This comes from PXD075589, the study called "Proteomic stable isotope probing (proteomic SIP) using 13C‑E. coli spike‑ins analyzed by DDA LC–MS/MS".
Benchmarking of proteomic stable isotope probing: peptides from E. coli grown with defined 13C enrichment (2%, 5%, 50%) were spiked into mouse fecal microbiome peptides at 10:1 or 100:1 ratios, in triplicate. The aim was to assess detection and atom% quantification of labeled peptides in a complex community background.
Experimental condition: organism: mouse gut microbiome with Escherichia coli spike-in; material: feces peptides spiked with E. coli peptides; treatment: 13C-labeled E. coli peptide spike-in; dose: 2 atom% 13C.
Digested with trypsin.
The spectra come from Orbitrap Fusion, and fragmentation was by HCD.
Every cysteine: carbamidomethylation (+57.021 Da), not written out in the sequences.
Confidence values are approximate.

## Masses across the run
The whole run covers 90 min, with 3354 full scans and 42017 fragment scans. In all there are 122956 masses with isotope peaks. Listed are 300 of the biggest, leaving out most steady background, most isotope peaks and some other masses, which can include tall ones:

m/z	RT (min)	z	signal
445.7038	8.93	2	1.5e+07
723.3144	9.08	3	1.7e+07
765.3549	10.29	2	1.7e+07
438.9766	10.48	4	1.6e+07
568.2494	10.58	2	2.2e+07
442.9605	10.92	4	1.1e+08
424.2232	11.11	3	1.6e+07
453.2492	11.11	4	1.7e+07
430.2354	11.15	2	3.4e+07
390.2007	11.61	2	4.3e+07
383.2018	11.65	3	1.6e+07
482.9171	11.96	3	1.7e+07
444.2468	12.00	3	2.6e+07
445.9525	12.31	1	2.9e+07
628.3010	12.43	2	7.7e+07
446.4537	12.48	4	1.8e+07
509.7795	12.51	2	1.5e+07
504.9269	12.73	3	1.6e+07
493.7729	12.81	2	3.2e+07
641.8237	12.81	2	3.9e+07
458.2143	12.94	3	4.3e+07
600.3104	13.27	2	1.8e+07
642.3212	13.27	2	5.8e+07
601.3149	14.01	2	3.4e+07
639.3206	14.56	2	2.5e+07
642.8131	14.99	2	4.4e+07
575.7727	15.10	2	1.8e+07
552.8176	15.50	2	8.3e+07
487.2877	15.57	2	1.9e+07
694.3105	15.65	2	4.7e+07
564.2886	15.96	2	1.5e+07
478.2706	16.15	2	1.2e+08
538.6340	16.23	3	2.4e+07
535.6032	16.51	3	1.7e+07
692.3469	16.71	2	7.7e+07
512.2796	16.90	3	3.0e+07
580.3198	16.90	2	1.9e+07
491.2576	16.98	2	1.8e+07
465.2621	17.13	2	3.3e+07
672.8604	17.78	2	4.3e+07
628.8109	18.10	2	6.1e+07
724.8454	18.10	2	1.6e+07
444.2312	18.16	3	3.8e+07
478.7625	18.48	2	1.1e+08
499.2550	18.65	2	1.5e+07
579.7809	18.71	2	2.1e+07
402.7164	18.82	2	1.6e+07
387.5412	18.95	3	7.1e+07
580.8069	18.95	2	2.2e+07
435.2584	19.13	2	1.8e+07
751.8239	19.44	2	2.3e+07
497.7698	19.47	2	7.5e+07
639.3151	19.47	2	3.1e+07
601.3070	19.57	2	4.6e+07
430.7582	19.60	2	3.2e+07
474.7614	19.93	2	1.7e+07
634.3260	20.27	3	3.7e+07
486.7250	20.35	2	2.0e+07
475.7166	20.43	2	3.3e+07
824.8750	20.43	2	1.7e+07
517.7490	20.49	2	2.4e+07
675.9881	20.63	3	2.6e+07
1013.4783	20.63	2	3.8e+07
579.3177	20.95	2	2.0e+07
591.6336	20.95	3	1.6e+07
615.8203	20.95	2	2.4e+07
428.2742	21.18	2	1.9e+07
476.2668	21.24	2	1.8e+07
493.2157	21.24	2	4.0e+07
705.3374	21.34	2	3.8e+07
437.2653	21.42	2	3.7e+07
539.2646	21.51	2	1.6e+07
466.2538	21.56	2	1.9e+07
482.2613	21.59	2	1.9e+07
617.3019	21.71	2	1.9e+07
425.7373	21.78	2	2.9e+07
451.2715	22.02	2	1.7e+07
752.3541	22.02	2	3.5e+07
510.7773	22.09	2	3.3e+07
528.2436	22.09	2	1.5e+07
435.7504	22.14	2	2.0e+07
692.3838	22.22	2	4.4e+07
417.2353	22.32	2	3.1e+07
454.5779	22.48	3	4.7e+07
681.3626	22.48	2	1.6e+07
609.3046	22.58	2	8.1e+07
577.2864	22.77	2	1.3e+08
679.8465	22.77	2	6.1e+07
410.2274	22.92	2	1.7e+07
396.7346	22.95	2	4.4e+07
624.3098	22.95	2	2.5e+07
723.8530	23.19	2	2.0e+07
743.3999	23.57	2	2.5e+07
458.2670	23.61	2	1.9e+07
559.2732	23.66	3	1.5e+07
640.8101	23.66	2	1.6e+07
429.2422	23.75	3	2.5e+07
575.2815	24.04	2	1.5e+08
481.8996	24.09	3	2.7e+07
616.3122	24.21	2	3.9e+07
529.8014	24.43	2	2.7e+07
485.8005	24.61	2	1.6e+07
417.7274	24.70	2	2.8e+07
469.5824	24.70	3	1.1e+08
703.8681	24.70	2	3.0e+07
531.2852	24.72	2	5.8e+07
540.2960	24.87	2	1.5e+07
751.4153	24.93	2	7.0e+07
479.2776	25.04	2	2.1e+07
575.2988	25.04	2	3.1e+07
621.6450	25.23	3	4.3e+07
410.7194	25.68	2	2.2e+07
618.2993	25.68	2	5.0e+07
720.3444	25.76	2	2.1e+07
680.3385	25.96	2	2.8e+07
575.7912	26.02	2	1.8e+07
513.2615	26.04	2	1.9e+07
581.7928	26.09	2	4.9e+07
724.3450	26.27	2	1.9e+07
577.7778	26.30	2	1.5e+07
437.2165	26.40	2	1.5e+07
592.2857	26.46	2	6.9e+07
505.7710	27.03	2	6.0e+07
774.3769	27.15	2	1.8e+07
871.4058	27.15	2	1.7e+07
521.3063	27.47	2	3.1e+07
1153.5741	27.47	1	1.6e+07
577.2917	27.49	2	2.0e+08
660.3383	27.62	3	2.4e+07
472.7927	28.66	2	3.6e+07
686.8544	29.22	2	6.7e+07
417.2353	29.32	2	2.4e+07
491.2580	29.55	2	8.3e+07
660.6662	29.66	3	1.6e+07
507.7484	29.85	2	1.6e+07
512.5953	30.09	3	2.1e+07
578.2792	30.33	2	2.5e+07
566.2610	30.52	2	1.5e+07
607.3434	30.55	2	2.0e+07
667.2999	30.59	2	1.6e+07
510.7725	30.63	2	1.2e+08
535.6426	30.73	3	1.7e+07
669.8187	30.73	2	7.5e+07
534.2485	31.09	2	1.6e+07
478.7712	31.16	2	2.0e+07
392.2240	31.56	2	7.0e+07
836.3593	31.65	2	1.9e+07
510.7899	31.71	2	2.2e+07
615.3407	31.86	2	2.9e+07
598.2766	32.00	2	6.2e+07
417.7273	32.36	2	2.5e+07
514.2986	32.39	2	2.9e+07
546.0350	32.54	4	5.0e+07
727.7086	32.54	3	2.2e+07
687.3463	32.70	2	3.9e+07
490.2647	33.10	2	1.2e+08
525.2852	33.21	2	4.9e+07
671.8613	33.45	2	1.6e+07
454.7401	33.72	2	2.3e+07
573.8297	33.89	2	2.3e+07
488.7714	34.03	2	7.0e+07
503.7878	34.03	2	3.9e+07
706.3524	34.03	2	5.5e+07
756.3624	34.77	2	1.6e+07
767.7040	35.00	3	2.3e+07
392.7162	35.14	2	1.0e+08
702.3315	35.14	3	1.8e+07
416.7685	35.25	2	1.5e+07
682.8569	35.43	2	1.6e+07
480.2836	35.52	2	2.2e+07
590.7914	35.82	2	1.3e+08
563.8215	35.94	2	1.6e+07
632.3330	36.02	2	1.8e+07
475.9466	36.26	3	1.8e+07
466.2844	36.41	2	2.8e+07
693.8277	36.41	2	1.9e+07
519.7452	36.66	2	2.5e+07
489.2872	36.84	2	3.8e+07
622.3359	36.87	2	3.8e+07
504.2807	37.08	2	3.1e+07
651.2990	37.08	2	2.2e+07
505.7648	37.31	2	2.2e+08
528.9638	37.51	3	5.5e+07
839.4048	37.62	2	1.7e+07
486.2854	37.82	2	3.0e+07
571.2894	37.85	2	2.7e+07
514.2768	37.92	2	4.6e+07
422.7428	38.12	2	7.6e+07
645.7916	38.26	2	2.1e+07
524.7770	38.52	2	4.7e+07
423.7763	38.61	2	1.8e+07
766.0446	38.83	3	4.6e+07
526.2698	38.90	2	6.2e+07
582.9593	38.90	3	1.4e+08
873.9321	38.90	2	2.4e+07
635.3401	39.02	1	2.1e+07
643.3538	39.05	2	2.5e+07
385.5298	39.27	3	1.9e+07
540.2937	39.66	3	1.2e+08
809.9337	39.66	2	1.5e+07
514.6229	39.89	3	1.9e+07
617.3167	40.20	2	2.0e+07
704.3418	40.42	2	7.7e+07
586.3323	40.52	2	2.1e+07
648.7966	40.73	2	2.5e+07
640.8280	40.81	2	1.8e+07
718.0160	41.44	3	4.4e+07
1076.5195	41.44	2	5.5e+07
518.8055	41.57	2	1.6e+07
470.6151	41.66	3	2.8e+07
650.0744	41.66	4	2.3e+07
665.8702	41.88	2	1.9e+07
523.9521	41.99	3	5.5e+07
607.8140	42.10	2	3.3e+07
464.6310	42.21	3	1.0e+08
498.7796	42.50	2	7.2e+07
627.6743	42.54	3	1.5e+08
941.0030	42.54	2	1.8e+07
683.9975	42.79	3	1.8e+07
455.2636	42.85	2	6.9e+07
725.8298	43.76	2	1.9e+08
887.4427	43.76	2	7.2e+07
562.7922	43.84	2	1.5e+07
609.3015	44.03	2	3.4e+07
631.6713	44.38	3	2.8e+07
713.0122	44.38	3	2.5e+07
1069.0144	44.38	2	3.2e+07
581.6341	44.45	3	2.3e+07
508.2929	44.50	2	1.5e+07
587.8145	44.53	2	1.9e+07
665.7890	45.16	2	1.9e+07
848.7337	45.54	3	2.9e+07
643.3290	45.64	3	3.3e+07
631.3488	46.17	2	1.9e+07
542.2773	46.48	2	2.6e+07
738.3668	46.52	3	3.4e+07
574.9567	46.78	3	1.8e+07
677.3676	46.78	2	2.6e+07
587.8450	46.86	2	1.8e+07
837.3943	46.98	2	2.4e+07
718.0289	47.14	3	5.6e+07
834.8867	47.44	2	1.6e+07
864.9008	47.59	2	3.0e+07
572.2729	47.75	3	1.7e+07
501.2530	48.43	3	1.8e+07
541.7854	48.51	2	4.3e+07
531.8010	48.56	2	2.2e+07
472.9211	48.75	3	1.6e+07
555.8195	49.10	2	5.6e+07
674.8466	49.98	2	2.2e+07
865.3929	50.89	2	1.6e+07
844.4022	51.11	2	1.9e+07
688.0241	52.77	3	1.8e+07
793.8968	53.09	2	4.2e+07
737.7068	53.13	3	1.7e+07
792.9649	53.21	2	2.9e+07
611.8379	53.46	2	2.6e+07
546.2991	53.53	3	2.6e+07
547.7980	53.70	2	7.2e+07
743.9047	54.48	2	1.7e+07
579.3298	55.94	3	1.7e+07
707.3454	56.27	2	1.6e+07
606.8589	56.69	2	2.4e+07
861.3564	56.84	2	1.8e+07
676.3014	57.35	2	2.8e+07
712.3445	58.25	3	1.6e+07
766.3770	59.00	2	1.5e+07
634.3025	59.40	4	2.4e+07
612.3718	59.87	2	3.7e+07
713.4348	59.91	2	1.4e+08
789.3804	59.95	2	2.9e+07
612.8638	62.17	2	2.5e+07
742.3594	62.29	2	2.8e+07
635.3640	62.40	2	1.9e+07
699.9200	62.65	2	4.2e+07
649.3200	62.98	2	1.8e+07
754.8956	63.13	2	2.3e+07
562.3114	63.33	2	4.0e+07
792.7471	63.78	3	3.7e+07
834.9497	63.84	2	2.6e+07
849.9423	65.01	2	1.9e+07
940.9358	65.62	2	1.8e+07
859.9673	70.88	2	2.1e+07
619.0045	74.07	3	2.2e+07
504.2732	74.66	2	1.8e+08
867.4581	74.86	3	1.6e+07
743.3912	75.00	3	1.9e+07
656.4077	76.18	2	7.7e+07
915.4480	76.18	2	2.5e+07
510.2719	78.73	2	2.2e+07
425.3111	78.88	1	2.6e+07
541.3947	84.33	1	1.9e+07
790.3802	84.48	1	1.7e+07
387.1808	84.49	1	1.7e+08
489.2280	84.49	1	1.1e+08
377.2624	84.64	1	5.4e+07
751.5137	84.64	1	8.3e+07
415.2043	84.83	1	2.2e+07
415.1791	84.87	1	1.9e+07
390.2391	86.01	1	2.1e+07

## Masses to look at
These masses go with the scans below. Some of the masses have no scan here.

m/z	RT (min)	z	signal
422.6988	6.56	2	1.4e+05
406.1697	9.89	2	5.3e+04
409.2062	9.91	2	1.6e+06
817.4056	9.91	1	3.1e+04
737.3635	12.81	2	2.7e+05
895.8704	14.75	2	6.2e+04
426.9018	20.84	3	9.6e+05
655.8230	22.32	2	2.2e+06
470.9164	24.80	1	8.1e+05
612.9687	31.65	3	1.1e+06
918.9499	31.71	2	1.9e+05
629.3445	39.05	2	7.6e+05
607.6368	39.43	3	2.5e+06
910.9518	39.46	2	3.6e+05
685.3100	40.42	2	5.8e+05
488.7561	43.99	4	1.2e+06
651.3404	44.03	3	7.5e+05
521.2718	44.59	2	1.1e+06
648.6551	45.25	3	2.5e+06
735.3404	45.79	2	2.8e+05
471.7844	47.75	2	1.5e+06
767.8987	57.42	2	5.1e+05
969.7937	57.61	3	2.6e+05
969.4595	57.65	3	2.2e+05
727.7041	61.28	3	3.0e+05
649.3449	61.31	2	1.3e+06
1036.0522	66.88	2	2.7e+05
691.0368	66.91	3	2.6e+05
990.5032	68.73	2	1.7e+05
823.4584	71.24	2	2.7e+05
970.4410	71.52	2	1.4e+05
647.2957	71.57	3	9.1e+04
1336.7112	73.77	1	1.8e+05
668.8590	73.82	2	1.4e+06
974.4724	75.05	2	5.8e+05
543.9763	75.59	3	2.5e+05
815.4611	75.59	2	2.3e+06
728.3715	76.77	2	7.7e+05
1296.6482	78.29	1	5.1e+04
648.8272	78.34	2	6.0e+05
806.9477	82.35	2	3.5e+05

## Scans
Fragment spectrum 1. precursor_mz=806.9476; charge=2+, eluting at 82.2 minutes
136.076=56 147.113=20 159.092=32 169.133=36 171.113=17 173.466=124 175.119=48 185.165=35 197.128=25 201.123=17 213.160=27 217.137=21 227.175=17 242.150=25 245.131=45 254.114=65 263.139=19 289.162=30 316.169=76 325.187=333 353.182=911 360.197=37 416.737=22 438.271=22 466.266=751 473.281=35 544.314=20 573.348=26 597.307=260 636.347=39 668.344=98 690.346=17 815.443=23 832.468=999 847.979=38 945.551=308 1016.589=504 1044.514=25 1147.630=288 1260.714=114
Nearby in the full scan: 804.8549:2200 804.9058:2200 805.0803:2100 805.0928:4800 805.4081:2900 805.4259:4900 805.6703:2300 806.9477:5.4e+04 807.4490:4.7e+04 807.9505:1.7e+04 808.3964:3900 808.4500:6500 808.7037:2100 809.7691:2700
Peptide candidates:
- VN[-17.0265]GVLMALPVYLAGGR (70%)
Fragment annotation:
175.119	y1
289.162	y3
360.197	y4
473.281	y5
636.347	y6
832.468	y8
416.737	y8++
945.551	y9
1016.589	y10
1147.630	y11
1260.714	y12
254.114	b3
353.182	b4
466.266	b5
597.307	b6
668.344	b7
815.443	y8-NH3
325.187	a4
438.271	a5
169.133	internal-PV-CO
185.165	internal-VL-CO
197.128	internal-PV
213.160	internal-VL
217.137	internal-LM-CO
242.150	internal-LAG
245.131	internal-LM
263.139	internal-VY
316.169	internal-LMA
544.314	internal-PVYLA
136.076	immonium Y

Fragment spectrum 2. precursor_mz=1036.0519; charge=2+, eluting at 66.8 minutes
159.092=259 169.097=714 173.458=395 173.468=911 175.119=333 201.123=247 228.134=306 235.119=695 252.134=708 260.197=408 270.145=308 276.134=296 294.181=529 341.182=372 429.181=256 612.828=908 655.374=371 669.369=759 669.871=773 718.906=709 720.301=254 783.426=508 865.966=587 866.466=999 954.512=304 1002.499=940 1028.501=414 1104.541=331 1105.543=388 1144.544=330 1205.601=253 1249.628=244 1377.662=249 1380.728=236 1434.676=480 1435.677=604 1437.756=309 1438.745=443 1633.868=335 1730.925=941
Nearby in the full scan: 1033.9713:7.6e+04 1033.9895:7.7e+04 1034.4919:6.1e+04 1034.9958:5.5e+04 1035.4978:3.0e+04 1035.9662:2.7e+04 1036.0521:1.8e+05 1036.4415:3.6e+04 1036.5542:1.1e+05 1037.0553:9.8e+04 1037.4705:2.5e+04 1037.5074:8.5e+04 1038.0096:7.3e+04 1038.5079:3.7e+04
Peptide candidates:
- ATPAPPVGPALGQHGVNIVEF (90%)
Fragment annotation:
1380.728	y13
1437.756	y14
1633.868	y16
1730.925	y17
865.966	y17++
270.145	b3
341.182	b4
252.134	b3-H2O
866.466	y17++ iso1

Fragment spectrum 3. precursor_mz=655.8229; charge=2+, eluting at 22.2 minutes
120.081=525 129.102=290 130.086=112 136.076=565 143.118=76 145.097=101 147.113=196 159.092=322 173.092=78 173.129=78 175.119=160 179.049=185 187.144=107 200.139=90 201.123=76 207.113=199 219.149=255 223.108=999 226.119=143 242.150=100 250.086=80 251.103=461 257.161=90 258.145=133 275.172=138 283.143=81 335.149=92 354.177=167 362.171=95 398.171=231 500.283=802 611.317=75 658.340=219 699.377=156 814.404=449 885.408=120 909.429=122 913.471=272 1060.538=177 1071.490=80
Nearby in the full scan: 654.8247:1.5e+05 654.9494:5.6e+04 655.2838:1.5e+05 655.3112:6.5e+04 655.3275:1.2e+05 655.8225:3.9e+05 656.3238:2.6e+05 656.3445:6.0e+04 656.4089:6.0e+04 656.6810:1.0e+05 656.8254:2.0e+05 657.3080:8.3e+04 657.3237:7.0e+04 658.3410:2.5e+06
Peptide candidates:
- SYFVDAQPQQK (99%)
Fragment annotation:
147.113	y1
275.172	y2
500.283	y4
699.377	y6
814.404	y7
913.471	y8
1060.538	y9
251.103	b2
398.171	b3
129.102	y1-H2O
130.086	y1-NH3
257.161	y2-H2O
258.145	y2-NH3
611.317	y5-NH3
223.108	a2
226.119	internal-QP
354.177	internal-QPQ
362.171	internal-FVD
120.081	immonium F
136.076	immonium Y

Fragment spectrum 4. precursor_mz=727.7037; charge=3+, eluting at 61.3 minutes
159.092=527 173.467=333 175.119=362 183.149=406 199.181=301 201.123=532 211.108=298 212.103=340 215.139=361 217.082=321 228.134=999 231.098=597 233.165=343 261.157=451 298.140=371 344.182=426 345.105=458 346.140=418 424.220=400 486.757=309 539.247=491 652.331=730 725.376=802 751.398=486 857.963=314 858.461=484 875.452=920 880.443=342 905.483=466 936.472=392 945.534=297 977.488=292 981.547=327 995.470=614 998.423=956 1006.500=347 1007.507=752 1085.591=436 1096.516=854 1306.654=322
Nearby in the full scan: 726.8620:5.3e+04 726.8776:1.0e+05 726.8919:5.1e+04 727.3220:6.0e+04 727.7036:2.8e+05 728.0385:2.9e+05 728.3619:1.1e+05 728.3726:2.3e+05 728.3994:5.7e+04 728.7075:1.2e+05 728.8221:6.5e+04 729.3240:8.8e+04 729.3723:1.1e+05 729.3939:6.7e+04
Peptide candidates:
- VQVGPHWAPITDEVLDYNK (99%)
Fragment annotation:
261.157	y2
424.220	y3
539.247	y4
652.331	y5
751.398	y6
880.443	y7
995.470	y8
1096.516	y9
1306.654	y11
977.488	y17++
228.134	b2
875.452	b8
486.757	b9++
1085.591	b10
211.108	b2-NH3
215.139	internal-IT
217.082	internal-TD
159.092	immonium W

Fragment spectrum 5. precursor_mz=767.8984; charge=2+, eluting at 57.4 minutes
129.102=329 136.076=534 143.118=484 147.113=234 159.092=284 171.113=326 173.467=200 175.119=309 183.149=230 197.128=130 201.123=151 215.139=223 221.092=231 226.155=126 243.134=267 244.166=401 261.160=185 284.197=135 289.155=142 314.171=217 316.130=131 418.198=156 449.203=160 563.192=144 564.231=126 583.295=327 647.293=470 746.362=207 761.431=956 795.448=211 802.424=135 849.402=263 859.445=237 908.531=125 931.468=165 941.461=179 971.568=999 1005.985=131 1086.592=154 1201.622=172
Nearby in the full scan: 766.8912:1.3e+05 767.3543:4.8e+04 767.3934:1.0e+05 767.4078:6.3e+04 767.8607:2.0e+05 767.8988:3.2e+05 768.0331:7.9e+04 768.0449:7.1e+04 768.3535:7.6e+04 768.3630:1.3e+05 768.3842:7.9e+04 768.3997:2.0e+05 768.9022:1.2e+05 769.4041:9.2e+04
Peptide candidates:
- YGLDDPIPVQYVR (99%)
Fragment annotation:
175.119	y1
761.431	y6
971.568	y8
1086.592	y9
1201.622	y10
221.092	b2
449.203	b4
564.231	b5
136.076	immonium Y

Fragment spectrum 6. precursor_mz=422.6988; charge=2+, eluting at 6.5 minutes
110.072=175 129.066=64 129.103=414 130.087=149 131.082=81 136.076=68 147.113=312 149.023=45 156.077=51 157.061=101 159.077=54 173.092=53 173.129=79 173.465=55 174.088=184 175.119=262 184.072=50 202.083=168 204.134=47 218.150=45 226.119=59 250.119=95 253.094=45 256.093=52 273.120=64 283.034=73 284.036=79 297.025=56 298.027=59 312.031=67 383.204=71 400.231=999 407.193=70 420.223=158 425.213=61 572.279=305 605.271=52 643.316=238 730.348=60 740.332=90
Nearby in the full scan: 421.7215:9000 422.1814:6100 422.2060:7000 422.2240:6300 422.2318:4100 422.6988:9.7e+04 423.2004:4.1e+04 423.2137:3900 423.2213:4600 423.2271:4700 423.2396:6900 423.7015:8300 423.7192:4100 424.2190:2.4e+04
Peptide candidates:
- NSAGDPQR (99%)
Fragment annotation:
175.119	y1
400.231	y3
572.279	y5
643.316	y6
730.348	y7
202.083	b2
273.120	b3
383.204	y3-NH3
184.072	b2-H2O
256.093	b3-NH3
174.088	a2
129.066	internal-AG
131.082	internal-SA-CO
159.077	internal-SA
226.119	internal-PQ

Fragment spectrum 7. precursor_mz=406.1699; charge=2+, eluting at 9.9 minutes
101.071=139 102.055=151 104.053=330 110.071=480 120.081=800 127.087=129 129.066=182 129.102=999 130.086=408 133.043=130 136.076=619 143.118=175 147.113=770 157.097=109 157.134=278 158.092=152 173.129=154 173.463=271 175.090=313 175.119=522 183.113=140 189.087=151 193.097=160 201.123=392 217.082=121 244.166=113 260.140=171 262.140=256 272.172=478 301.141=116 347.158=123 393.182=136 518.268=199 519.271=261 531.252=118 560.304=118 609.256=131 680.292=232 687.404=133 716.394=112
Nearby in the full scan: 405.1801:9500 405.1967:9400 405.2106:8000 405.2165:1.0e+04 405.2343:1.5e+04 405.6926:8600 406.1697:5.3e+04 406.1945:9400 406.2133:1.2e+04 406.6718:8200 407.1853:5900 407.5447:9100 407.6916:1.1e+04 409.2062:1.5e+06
Peptide candidates:
- MATDMDK (99%)
Fragment annotation:
147.113	y1
262.140	y2
393.182	y3
609.256	y5
680.292	y6
129.102	y1-H2O
130.086	y1-NH3
175.090	a2
104.053	immonium M

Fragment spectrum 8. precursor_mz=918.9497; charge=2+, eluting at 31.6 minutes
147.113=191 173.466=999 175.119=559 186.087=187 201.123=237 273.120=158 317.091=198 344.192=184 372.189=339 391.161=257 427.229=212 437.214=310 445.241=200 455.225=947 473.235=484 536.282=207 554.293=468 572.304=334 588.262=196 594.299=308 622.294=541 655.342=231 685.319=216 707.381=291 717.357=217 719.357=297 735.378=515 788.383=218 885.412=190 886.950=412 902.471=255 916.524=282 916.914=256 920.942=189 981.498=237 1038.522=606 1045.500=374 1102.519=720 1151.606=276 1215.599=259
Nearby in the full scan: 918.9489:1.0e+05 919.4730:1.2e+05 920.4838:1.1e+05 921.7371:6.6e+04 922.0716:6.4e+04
Peptide candidates:
- GQLEGHLGPETPLAM[+15.9949]DR (85%)
Fragment annotation:
175.119	y1
1045.500	y9
1102.519	y10
1215.599	y11
186.087	b2
622.294	b6
735.378	b7
273.120	y2-NH3
981.498	y9-CH4SO
1038.522	y10-CH4SO
1151.606	y11-CH4SO
594.299	a6
707.381	a7
886.950	precursor-CH4SO++
437.214	internal-LEGH

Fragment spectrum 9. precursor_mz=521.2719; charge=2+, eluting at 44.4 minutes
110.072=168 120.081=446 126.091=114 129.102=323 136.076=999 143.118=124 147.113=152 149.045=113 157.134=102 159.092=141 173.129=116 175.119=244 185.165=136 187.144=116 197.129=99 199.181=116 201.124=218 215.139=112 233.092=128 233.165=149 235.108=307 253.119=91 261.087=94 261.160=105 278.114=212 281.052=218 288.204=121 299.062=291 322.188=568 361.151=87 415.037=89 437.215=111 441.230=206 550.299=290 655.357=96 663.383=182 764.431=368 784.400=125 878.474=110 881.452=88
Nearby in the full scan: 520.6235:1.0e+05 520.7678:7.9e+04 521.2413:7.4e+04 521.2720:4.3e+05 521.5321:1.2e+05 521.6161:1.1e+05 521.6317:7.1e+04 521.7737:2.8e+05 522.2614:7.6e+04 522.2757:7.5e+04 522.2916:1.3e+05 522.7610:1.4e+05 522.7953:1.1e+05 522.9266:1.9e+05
Peptide candidates:
- YNTIIDFR (99%)
Fragment annotation:
175.119	y1
322.188	y2
437.215	y3
550.299	y4
663.383	y5
764.431	y6
878.474	y7
278.114	b2
261.087	b2-NH3
361.151	b3-H2O
187.144	internal-TI-CO
197.129	internal-TI-H2O
215.139	internal-TI
120.081	immonium F
136.076	immonium Y

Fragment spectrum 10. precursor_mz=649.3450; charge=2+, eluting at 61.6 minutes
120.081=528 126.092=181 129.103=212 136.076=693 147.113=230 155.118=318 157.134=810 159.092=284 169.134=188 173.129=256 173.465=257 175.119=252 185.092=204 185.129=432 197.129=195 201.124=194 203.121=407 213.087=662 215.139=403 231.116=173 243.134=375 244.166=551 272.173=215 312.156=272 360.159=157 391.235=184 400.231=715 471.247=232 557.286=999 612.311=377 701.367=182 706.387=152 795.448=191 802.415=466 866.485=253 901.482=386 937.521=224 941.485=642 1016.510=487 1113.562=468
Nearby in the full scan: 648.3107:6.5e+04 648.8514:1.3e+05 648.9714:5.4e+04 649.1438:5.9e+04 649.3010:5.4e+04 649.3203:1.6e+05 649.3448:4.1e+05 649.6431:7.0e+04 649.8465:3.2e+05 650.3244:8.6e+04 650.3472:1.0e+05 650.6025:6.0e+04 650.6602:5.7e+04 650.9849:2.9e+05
Peptide candidates:
- IAPDVTFYFPK (99%)
Fragment annotation:
147.113	y1
244.166	y2
391.235	y3
701.367	y5
802.415	y6
901.482	y7
1016.510	y8
1113.562	y9
557.286	y9++
185.129	b2
129.103	y1-H2O
157.134	a2
173.129	internal-VT-CO
185.092	internal-PD-CO
201.124	internal-VT
213.087	internal-PD
312.156	internal-PDV
120.081	immonium F
136.076	immonium Y

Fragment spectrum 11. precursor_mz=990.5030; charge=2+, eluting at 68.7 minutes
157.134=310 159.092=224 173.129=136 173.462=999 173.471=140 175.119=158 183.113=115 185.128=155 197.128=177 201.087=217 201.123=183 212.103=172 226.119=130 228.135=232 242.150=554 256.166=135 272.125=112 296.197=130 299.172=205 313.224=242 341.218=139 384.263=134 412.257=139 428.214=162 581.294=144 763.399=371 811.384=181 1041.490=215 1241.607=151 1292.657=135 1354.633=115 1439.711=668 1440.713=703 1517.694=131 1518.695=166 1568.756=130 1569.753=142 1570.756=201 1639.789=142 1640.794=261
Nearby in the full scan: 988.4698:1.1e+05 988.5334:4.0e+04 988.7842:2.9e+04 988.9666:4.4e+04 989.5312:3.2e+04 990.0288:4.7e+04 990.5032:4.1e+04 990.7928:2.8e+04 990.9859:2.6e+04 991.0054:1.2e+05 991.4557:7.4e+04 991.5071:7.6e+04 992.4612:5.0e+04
Peptide candidates:
- AIGVAEPTSIMVETFGTEK (99%)
Fragment annotation:
581.294	y5
811.384	y7
1041.490	y9
1241.607	y11
1439.711	y13
1568.756	y14
1639.789	y15
185.128	b2
242.150	b3
341.218	b4
412.257	b5
157.134	a2
313.224	a4
384.263	a5
228.135	internal-GVA
1440.713	y13 iso1
1569.753	y14 iso1
1570.756	y14 iso2
1640.794	y15 iso1

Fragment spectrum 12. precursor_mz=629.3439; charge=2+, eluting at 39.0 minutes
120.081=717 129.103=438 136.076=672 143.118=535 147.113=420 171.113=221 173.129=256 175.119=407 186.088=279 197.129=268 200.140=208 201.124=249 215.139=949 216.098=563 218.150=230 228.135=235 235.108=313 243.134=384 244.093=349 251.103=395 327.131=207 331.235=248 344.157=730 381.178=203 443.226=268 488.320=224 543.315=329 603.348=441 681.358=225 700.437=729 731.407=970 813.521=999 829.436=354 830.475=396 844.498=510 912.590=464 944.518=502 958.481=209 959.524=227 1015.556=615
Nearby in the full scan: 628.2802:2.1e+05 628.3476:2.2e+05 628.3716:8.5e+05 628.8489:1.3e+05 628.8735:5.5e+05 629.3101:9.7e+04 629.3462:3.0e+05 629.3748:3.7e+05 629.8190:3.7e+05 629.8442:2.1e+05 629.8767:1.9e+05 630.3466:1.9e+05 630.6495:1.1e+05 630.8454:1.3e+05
Peptide candidates:
- ELANVQDLTVR (99%)
Fragment annotation:
175.119	y1
488.320	y4
603.348	y5
731.407	y6
830.475	y7
944.518	y8
1015.556	y9
243.134	b2
215.139	a2
Probable second peptide in the scan: TNQVLGQALLAK, 2+, precursor 628.37. Ions: y1 147.113, b2 216.098, y2 218.150, y3 331.235, b3 344.157, b4 443.226, y7 700.437, y8 813.521, y9 912.590

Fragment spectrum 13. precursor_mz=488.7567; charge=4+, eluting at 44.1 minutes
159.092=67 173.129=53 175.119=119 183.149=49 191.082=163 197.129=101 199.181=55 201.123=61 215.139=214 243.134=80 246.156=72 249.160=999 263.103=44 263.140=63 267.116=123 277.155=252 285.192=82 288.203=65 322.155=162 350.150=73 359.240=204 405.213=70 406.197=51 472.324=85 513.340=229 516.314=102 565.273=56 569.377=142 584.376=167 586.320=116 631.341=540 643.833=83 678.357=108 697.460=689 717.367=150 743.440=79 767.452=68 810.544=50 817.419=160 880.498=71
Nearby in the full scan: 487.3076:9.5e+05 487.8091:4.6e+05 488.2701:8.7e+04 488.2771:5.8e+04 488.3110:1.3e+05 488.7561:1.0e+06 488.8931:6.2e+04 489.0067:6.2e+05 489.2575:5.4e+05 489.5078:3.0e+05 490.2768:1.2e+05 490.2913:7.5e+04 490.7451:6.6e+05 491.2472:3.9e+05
Peptide candidates:
- YIEIFDGPHHSSPLIAR (99%)
Fragment annotation:
175.119	y1
246.156	y2
359.240	y3
472.324	y4
569.377	y5
285.192	y5++
743.440	y7
880.498	y8
586.320	y11++
643.833	y12++
717.367	y13++
277.155	b2
406.197	b3
249.160	a2
215.139	internal-IE-CO
243.134	internal-IE
263.103	internal-FD

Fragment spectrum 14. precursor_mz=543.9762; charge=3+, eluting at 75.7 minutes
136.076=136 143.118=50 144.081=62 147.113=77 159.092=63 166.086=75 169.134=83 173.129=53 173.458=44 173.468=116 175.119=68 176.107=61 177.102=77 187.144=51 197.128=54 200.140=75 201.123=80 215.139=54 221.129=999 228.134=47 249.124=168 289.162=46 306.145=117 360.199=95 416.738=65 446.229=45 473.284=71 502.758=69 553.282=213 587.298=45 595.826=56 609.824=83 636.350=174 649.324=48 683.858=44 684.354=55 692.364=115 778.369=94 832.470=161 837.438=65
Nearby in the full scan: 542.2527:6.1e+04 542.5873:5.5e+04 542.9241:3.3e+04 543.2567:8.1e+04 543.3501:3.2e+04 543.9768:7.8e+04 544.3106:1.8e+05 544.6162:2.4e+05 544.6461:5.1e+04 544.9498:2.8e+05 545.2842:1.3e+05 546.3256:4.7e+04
Peptide candidates:
- VNGVLMALPVYLAGGR (90%)
Fragment annotation:
175.119	y1
289.162	y3
360.199	y4
473.284	y5
636.350	y6
832.470	y8
416.738	y8++
136.076	immonium Y

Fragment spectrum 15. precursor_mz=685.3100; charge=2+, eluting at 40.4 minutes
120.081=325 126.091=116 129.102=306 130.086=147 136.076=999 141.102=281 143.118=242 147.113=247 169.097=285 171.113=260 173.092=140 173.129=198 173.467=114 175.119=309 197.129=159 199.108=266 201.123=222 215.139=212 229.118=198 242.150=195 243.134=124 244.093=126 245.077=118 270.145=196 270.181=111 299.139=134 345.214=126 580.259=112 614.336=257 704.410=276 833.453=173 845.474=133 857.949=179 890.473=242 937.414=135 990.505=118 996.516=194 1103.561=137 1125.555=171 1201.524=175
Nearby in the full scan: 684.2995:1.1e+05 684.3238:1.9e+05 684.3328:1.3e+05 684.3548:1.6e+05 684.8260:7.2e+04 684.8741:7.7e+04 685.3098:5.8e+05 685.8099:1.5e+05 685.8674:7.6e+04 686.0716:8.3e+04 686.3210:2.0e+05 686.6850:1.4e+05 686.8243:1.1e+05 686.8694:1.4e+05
Peptide candidates:
- PATYDEICAAMK (80%)
Fragment annotation:
147.113	y1
580.259	y5
937.414	y8
1201.524	y10
169.097	b2
270.145	b3
129.102	y1-H2O
130.086	y1-NH3
141.102	a2
242.150	a3
136.076	immonium Y

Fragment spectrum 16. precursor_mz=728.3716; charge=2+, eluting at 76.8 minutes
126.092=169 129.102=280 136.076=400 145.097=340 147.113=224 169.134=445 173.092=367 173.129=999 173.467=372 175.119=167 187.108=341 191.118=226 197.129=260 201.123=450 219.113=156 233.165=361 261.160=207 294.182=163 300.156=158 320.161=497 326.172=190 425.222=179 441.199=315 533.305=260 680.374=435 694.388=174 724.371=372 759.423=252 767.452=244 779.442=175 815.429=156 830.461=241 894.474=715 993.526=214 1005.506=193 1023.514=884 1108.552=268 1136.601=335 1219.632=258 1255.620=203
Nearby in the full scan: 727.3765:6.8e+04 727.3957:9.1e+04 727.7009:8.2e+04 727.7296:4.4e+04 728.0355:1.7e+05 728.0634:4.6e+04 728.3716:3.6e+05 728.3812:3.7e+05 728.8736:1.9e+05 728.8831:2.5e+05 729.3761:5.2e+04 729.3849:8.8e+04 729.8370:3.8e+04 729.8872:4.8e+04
Peptide candidates:
- SLFDYAIQELEK (99%)
Fragment annotation:
147.113	y1
759.423	y6
830.461	y7
993.526	y8
1108.552	y9
1255.620	y10
201.123	b2
129.102	y1-H2O
173.129	a2
136.076	immonium Y

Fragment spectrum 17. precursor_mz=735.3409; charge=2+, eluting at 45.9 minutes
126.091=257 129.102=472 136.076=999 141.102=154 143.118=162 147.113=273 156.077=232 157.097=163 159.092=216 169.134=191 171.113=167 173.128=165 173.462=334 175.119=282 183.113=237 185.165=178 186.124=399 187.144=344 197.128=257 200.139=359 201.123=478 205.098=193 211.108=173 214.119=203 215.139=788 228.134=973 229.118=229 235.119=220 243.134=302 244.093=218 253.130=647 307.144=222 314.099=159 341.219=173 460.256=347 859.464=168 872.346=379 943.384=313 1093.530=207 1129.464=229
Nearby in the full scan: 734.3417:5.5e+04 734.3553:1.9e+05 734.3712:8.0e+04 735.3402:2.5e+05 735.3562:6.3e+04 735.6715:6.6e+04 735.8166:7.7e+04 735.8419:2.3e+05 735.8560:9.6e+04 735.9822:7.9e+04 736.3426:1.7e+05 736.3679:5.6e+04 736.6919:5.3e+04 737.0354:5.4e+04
Peptide candidates:
- INIWAGTYEDCK (99%)
Fragment annotation:
147.113	y1
307.144	y2
872.346	y7
943.384	y8
1129.464	y9
228.134	b2
341.219	b3
129.102	y1-H2O
211.108	b2-NH3
200.139	a2
136.076	immonium Y
159.092	immonium W

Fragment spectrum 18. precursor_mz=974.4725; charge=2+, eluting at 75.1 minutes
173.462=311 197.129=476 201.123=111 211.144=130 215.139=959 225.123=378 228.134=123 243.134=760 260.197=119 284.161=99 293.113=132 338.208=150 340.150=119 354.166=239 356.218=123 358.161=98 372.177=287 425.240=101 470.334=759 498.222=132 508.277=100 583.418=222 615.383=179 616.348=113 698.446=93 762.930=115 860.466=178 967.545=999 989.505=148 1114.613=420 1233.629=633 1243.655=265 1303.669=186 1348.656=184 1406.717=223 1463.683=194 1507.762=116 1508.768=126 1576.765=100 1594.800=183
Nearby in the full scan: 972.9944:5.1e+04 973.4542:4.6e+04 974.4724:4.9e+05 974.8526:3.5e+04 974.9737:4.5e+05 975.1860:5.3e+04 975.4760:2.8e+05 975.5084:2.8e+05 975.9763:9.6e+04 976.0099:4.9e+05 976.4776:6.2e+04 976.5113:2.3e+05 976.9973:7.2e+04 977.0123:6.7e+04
Peptide candidates:
- EVELEDPFQ[+0.9840]NMGAQLVK (85%)
Fragment annotation:
615.383	y6
860.466	y8
989.505	y9
1233.629	y11
1348.656	y12
358.161	b3
340.150	b3-H2O
201.123	a2

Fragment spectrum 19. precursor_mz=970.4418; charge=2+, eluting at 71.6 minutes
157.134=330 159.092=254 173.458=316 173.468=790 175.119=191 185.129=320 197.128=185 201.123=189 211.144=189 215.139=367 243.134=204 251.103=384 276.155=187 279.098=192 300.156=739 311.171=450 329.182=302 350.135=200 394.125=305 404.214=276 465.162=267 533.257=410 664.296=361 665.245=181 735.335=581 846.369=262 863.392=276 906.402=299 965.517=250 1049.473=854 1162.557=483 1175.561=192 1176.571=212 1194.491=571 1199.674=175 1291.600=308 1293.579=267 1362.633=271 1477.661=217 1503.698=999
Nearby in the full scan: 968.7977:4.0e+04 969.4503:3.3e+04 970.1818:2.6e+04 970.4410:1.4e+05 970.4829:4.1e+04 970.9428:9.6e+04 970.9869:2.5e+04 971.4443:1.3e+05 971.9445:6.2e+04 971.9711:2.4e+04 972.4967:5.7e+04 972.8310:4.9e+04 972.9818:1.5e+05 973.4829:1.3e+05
Peptide candidates:
- IADYDAELWQAMEQEK (99%)
Fragment annotation:
276.155	y2
404.214	y3
533.257	y4
664.296	y5
735.335	y6
863.392	y7
1049.473	y8
1162.557	y9
1291.600	y10
1362.633	y11
1477.661	y12
185.129	b2
300.156	b3
846.369	y7-NH3
157.134	a2
215.139	internal-EL-CO
243.134	internal-EL
251.103	internal-DY-CO
279.098	internal-DY
350.135	internal-ADY
394.125	internal-DYD
465.162	internal-ADYD
159.092	immonium W

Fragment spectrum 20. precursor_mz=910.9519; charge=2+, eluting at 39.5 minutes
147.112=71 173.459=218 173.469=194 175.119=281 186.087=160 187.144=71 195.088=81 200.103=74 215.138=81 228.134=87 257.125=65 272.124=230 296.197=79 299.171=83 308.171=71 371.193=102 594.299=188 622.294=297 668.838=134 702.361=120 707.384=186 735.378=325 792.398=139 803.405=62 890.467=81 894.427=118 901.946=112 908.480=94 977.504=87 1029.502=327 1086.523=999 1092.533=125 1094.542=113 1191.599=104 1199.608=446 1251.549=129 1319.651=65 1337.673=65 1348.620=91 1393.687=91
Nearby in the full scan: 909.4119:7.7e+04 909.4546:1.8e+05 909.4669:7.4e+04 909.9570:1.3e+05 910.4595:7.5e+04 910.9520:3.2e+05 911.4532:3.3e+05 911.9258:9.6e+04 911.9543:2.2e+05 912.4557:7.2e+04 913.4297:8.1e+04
Relative to scan 8, this peptide measures about 16.00 Da lighter. The peaks in common include that scan's b2, b6, b7 and y1. Shifted by that mass: that scan's y9 to 1029.502, y10 to 1086.523, y11 to 1199.608.
Peptide candidates:
- GQLEGHLGPETPLAMDR (99%)
Fragment annotation:
175.119	y1
702.361	y6
803.405	y7
1029.502	y9
1086.523	y10
1199.608	y11
668.838	y12++
1393.687	y13
186.087	b2
299.171	b3
622.294	b6
735.378	b7
792.398	b8
1319.651	y12-NH3
594.299	a6
707.384	a7
901.946	precursor-H2O++
195.088	internal-GH
308.171	internal-GHL
371.193	internal-QLE

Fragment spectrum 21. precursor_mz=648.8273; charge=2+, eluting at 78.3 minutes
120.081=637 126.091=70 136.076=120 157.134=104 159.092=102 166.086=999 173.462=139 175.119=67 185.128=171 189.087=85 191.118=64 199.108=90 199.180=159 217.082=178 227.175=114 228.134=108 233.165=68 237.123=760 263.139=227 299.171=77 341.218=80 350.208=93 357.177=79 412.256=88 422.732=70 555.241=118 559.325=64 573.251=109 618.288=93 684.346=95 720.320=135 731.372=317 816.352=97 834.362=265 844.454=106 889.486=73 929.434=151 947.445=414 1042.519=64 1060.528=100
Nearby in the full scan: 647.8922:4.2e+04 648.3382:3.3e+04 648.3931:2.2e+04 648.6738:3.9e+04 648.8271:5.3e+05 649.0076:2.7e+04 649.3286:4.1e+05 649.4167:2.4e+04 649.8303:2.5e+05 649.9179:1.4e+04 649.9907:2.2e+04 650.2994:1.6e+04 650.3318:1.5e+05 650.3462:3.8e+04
Peptide candidates:
- TDPTSAFGGIIAF (99%)
Fragment annotation:
166.086	y1
237.123	y2
350.208	y3
217.082	b2
573.251	b6
720.320	b7
834.362	b9
947.445	b10
1060.528	b11
555.241	b6-H2O
816.352	b9-H2O
929.434	b10-H2O
1042.519	b11-H2O
189.087	a2
157.134	internal-IA-CO
185.128	internal-IA
199.108	internal-PT
199.180	internal-II-CO
227.175	internal-II
228.134	internal-GGI
341.218	internal-GGII
357.177	internal-PTSA
120.081	immonium F

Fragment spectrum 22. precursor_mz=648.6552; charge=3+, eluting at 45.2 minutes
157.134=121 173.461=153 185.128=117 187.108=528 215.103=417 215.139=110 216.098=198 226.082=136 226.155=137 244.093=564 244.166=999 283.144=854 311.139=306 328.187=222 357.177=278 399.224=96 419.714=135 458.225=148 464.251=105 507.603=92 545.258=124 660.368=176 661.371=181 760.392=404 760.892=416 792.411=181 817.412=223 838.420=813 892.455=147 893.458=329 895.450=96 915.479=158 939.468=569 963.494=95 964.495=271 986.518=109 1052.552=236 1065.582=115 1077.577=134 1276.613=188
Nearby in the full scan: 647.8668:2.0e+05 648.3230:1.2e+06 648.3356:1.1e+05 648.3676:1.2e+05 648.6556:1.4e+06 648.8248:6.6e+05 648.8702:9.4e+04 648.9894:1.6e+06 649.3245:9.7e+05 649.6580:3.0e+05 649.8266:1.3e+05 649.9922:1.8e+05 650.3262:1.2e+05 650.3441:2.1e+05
Peptide candidates:
- YFNPIGAHESGLIGEDPK (90%)
Fragment annotation:
244.166	y2
545.258	y5
915.479	y9
760.392	y15++
817.412	y16++
311.139	b2
226.155	y2-H2O
283.144	a2
760.892	y15++ iso1

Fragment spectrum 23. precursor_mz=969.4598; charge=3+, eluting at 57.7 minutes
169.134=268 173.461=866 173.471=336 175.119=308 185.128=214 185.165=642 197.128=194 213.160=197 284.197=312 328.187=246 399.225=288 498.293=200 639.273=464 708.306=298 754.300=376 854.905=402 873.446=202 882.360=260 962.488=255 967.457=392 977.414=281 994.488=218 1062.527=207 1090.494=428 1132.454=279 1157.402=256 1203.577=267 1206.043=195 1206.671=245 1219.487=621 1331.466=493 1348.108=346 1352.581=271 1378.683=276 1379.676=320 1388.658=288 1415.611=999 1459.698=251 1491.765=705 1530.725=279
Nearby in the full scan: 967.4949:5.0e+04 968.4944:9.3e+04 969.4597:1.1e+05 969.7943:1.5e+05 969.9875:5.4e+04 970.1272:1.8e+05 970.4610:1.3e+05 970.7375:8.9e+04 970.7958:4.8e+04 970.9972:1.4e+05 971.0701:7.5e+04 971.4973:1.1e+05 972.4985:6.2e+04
Peptide candidates:
- IVDAVLNNEHCILPVSSYQN[+0.9840]GEYDR (99%)
Fragment annotation:
175.119	y1
639.273	y5
754.300	y6
882.360	y7
1132.454	y9
1219.487	y10
1415.611	y12
708.306	y12++
213.160	b2
328.187	b3
399.225	b4
498.293	b5
1378.683	b12
1491.765	b13
185.165	a2
169.134	internal-PV-CO
197.128	internal-PV
284.197	internal-AVL
1379.676	b12 iso1

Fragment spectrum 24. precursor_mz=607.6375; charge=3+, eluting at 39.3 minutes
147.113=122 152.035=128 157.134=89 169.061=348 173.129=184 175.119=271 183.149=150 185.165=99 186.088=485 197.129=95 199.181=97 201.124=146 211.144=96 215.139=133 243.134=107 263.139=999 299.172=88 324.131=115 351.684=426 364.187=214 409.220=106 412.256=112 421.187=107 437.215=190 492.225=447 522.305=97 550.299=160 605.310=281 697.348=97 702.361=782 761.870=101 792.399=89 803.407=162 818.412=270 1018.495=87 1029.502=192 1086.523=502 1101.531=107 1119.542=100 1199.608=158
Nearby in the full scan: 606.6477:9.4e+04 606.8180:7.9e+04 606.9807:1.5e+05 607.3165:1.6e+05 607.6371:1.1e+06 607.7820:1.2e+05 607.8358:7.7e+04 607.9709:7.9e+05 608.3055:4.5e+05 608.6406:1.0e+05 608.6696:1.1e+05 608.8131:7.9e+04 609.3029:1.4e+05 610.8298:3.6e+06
The same neutral mass as scan 20, at another charge and at about the same time. Shared peaks include scan 20's b3, b8, y1, y6, y7, y9, y10 and y11.
Peptide candidates:
- GQLEGHLGPETPLAMDR (99%)
Fragment annotation:
175.119	y1
421.187	y3
492.225	y4
605.310	y5
702.361	y6
351.684	y6++
803.407	y7
1029.502	y9
1086.523	y10
1199.608	y11
697.348	y13++
761.870	y14++
818.412	y15++
186.088	b2
299.172	b3
792.399	b8
1018.495	b10
1119.542	b11
169.061	b2-NH3
1101.531	b11-H2O
183.149	internal-PL-CO
211.144	internal-PL
215.139	internal-LE-CO
243.134	internal-LE
324.131	internal-EGH
437.215	internal-LEGH

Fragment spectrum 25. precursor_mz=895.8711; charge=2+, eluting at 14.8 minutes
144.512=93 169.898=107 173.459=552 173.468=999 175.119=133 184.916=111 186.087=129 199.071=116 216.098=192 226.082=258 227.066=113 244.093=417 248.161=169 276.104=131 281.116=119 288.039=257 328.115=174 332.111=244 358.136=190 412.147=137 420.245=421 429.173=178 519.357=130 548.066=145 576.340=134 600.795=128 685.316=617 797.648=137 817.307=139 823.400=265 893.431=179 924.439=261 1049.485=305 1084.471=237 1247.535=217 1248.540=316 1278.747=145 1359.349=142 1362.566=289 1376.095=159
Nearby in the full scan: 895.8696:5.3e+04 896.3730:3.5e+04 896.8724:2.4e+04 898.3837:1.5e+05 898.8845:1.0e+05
Peptide candidates:
- NENADYCTSCGVATTK (99%)
Fragment annotation:
248.161	y2
420.245	y4
576.340	y6
823.400	y8
924.439	y9
1084.471	y10
1247.535	y11
1362.566	y12
244.093	b2
358.136	b3
429.173	b4
226.082	b2-H2O
227.066	b2-NH3
412.147	b4-NH3
216.098	a2
1248.540	y11 iso1

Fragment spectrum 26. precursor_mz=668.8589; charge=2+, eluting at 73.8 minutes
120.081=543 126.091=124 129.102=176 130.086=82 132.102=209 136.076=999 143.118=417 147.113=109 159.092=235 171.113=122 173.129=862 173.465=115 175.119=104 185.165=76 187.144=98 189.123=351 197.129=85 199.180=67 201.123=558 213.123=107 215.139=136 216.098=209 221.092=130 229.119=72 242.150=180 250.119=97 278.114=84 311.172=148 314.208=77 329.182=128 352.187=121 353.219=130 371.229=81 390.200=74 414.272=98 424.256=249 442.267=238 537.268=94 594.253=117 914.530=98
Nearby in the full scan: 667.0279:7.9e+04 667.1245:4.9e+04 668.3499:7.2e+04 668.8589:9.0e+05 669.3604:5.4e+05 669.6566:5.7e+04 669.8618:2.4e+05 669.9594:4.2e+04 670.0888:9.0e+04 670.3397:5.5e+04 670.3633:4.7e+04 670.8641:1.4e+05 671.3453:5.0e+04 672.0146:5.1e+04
Peptide candidates:
- SIIGAITNTNYGI (99%)
Fragment annotation:
132.102	y1
189.123	y2
352.187	y3
201.123	b2
314.208	b3
371.229	b4
442.267	b5
171.113	y2-H2O
353.219	b4-H2O
424.256	b5-H2O
173.129	a2
414.272	a5
187.144	internal-IT-CO
197.129	internal-IT-H2O
215.139	internal-IT
216.098	internal-TN
221.092	internal-YG
242.150	internal-IGA
250.119	internal-NY-CO
278.114	internal-NY
311.172	internal-ITN-H2O
329.182	internal-ITN
136.076	immonium Y

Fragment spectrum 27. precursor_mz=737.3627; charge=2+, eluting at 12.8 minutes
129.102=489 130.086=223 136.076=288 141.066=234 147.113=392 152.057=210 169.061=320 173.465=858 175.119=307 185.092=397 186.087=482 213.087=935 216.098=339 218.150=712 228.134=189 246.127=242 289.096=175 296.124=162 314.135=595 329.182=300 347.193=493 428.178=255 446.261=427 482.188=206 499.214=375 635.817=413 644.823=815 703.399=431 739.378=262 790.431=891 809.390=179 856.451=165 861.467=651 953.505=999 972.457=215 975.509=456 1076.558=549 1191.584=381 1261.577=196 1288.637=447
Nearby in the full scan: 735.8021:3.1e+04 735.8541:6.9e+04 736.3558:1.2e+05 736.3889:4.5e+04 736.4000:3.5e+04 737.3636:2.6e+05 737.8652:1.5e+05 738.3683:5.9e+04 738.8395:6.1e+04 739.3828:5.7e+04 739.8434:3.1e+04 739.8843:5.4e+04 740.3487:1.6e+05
Peptide candidates:
- ANPDTNASGTVVEAK (99%)
Fragment annotation:
147.113	y1
218.150	y2
347.193	y3
446.261	y4
703.399	y7
790.431	y8
861.467	y9
975.509	y10
1076.558	y11
1191.584	y12
1288.637	y13
644.823	y13++
186.087	b2
499.214	b5
129.102	y1-H2O
130.086	y1-NH3
329.182	y3-H2O
635.817	y13-H2O++
169.061	b2-NH3
482.188	b5-NH3
185.092	internal-PD-CO
213.087	internal-PD
216.098	internal-TN
296.124	internal-PDT-H2O
314.135	internal-PDT
428.178	internal-NPDT

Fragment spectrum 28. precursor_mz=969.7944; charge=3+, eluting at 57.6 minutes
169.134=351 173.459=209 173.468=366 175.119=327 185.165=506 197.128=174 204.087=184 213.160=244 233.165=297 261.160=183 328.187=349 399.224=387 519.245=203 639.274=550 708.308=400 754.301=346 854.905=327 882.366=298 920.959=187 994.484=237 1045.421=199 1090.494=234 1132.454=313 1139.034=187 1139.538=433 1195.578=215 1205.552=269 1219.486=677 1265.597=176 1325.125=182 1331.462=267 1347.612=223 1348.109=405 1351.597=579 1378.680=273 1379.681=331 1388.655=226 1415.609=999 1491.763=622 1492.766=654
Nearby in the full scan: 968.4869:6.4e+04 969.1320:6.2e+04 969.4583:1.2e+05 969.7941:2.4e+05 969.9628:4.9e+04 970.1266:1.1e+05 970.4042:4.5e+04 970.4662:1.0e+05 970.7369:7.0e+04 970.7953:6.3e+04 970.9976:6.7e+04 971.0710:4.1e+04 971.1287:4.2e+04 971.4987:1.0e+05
Peptide candidates:
- IVDAVLNNEHCILPVSSYQN[+0.9840]GEYDR at M+1 (85%)
Fragment annotation:
175.119	y1
639.274	y5
754.301	y6
882.366	y7
1045.421	y8
1132.454	y9
1219.486	y10
1415.609	y12
708.308	y12++
1347.612	y23++
213.160	b2
328.187	b3
399.224	b4
1265.597	b11
1378.680	b12
1491.763	b13
185.165	a2
169.134	internal-PV-CO
197.128	internal-PV
1348.109	y23++ iso1
1379.681	b12 iso1
1492.766	b13 iso1

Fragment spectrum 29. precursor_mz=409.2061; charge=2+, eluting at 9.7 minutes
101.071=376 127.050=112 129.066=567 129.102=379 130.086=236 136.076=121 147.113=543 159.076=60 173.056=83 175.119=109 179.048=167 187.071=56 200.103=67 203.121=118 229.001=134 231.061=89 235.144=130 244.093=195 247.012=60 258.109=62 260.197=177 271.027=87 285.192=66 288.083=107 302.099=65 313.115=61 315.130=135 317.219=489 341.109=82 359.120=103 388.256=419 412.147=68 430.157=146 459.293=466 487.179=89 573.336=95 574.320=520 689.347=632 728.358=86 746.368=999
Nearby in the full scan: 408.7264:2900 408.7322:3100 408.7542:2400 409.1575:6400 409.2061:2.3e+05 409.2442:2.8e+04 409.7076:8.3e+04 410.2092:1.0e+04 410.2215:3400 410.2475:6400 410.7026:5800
Peptide candidates:
- QDDQLAK (90%)
- DENAQLK (10%)
The evidence is split between these peptides.
Fragment annotation (first sequence):
147.113	y1
459.293	y4
574.320	y5
689.347	y6
244.093	b2
359.120	b3
487.179	b4
129.102	y1-H2O
130.086	y1-NH3
341.109	b3-H2O
101.071	a1

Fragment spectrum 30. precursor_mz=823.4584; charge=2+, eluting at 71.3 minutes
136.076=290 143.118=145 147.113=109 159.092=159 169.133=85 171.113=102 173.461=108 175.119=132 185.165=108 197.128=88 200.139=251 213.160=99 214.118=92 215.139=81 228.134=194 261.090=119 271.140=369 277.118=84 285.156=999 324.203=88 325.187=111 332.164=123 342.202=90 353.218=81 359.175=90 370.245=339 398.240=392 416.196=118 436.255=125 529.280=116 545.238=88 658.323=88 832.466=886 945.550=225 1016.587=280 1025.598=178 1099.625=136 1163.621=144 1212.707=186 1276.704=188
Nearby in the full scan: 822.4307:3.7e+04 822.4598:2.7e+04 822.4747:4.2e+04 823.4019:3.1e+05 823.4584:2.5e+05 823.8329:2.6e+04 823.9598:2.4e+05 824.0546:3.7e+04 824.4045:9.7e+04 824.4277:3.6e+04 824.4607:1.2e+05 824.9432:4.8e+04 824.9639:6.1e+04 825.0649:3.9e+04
Peptide candidates:
- VNGVLM[+15.9949]ALPVYLAGGR (99%)
Fragment annotation:
175.119	y1
832.466	y8
945.550	y9
1016.587	y10
1163.621	y11
1276.704	y12
214.118	b2
271.140	b3
1099.625	y11-CH4SO
1212.707	y12-CH4SO
332.164	internal-LM[+15.9949]A
136.076	immonium Y

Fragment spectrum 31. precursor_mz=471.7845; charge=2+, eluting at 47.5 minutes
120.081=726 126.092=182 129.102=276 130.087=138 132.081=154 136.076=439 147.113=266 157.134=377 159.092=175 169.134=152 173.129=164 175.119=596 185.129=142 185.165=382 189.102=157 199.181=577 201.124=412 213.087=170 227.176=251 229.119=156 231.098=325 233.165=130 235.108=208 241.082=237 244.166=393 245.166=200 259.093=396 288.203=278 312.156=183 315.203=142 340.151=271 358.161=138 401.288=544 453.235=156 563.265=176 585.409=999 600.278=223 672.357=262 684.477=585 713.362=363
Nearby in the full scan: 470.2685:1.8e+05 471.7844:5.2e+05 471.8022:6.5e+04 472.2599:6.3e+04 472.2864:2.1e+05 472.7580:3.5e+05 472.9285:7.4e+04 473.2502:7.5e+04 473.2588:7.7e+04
Peptide candidates: no reliable match

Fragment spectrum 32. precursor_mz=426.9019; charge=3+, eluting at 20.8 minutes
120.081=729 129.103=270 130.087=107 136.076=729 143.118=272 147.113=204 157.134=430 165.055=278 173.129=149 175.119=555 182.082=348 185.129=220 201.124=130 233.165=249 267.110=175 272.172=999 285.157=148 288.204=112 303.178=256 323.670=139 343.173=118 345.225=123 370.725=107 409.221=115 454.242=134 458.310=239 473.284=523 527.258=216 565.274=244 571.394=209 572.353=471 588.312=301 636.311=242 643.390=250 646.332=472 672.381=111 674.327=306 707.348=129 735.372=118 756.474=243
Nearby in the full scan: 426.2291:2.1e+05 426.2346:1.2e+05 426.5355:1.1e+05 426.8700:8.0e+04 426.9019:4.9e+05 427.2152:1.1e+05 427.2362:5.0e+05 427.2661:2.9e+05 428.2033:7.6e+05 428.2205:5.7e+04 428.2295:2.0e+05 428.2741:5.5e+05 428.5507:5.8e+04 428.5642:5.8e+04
Peptide candidates:
- HEIGQAAVNALR (99%)
Fragment annotation:
175.119	y1
288.204	y2
473.284	y4
572.353	y5
643.390	y6
267.110	b2
565.274	b5
636.311	b6
707.348	b7
285.157	internal-AVN

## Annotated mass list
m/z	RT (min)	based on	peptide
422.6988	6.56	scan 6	NSAGDPQR
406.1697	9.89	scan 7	MATDMDK
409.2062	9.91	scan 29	QDDQLAK
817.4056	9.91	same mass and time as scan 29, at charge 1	QDDQLAK
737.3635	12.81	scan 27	ANPDTNASGTVVEAK
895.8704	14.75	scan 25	NENADYCTSCGVATTK
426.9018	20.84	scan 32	HEIGQAAVNALR
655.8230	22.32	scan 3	SYFVDAQPQQK
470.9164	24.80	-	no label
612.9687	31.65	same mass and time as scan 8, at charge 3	GQLEGHLGPETPLAM[+15.9949]DR
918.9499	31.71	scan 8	GQLEGHLGPETPLAM[+15.9949]DR
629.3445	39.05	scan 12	ELANVQDLTVR
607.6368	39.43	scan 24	GQLEGHLGPETPLAMDR
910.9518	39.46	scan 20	GQLEGHLGPETPLAMDR
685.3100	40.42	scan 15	PATYDEICAAMK (uncertain)
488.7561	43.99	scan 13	YIEIFDGPHHSSPLIAR
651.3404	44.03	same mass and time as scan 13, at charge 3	YIEIFDGPHHSSPLIAR
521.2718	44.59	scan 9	YNTIIDFR
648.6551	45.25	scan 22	YFNPIGAHESGLIGEDPK
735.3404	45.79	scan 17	INIWAGTYEDCK
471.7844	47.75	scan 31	no label
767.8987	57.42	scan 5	YGLDDPIPVQYVR
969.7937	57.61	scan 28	IVDAVLNNEHCILPVSSYQN[+0.9840]GEYDR at M+1
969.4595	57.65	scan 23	IVDAVLNNEHCILPVSSYQN[+0.9840]GEYDR
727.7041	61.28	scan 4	VQVGPHWAPITDEVLDYNK
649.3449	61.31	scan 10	IAPDVTFYFPK
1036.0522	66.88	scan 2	ATPAPPVGPALGQHGVNIVEF
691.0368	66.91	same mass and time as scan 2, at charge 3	ATPAPPVGPALGQHGVNIVEF
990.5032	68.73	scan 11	AIGVAEPTSIMVETFGTEK
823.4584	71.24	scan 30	VNGVLM[+15.9949]ALPVYLAGGR
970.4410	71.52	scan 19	IADYDAELWQAMEQEK
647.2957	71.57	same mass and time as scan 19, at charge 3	IADYDAELWQAMEQEK
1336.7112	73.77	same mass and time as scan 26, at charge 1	SIIGAITNTNYGI
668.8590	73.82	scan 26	SIIGAITNTNYGI
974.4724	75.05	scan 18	EVELEDPFQ[+0.9840]NMGAQLVK
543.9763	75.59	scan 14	VNGVLMALPVYLAGGR
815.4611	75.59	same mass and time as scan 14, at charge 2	VNGVLMALPVYLAGGR
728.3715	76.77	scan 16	SLFDYAIQELEK
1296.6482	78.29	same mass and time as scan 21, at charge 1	TDPTSAFGGIIAF
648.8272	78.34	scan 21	TDPTSAFGGIIAF
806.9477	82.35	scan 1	VN[-17.0265]GVLMALPVYLAGGR (uncertain)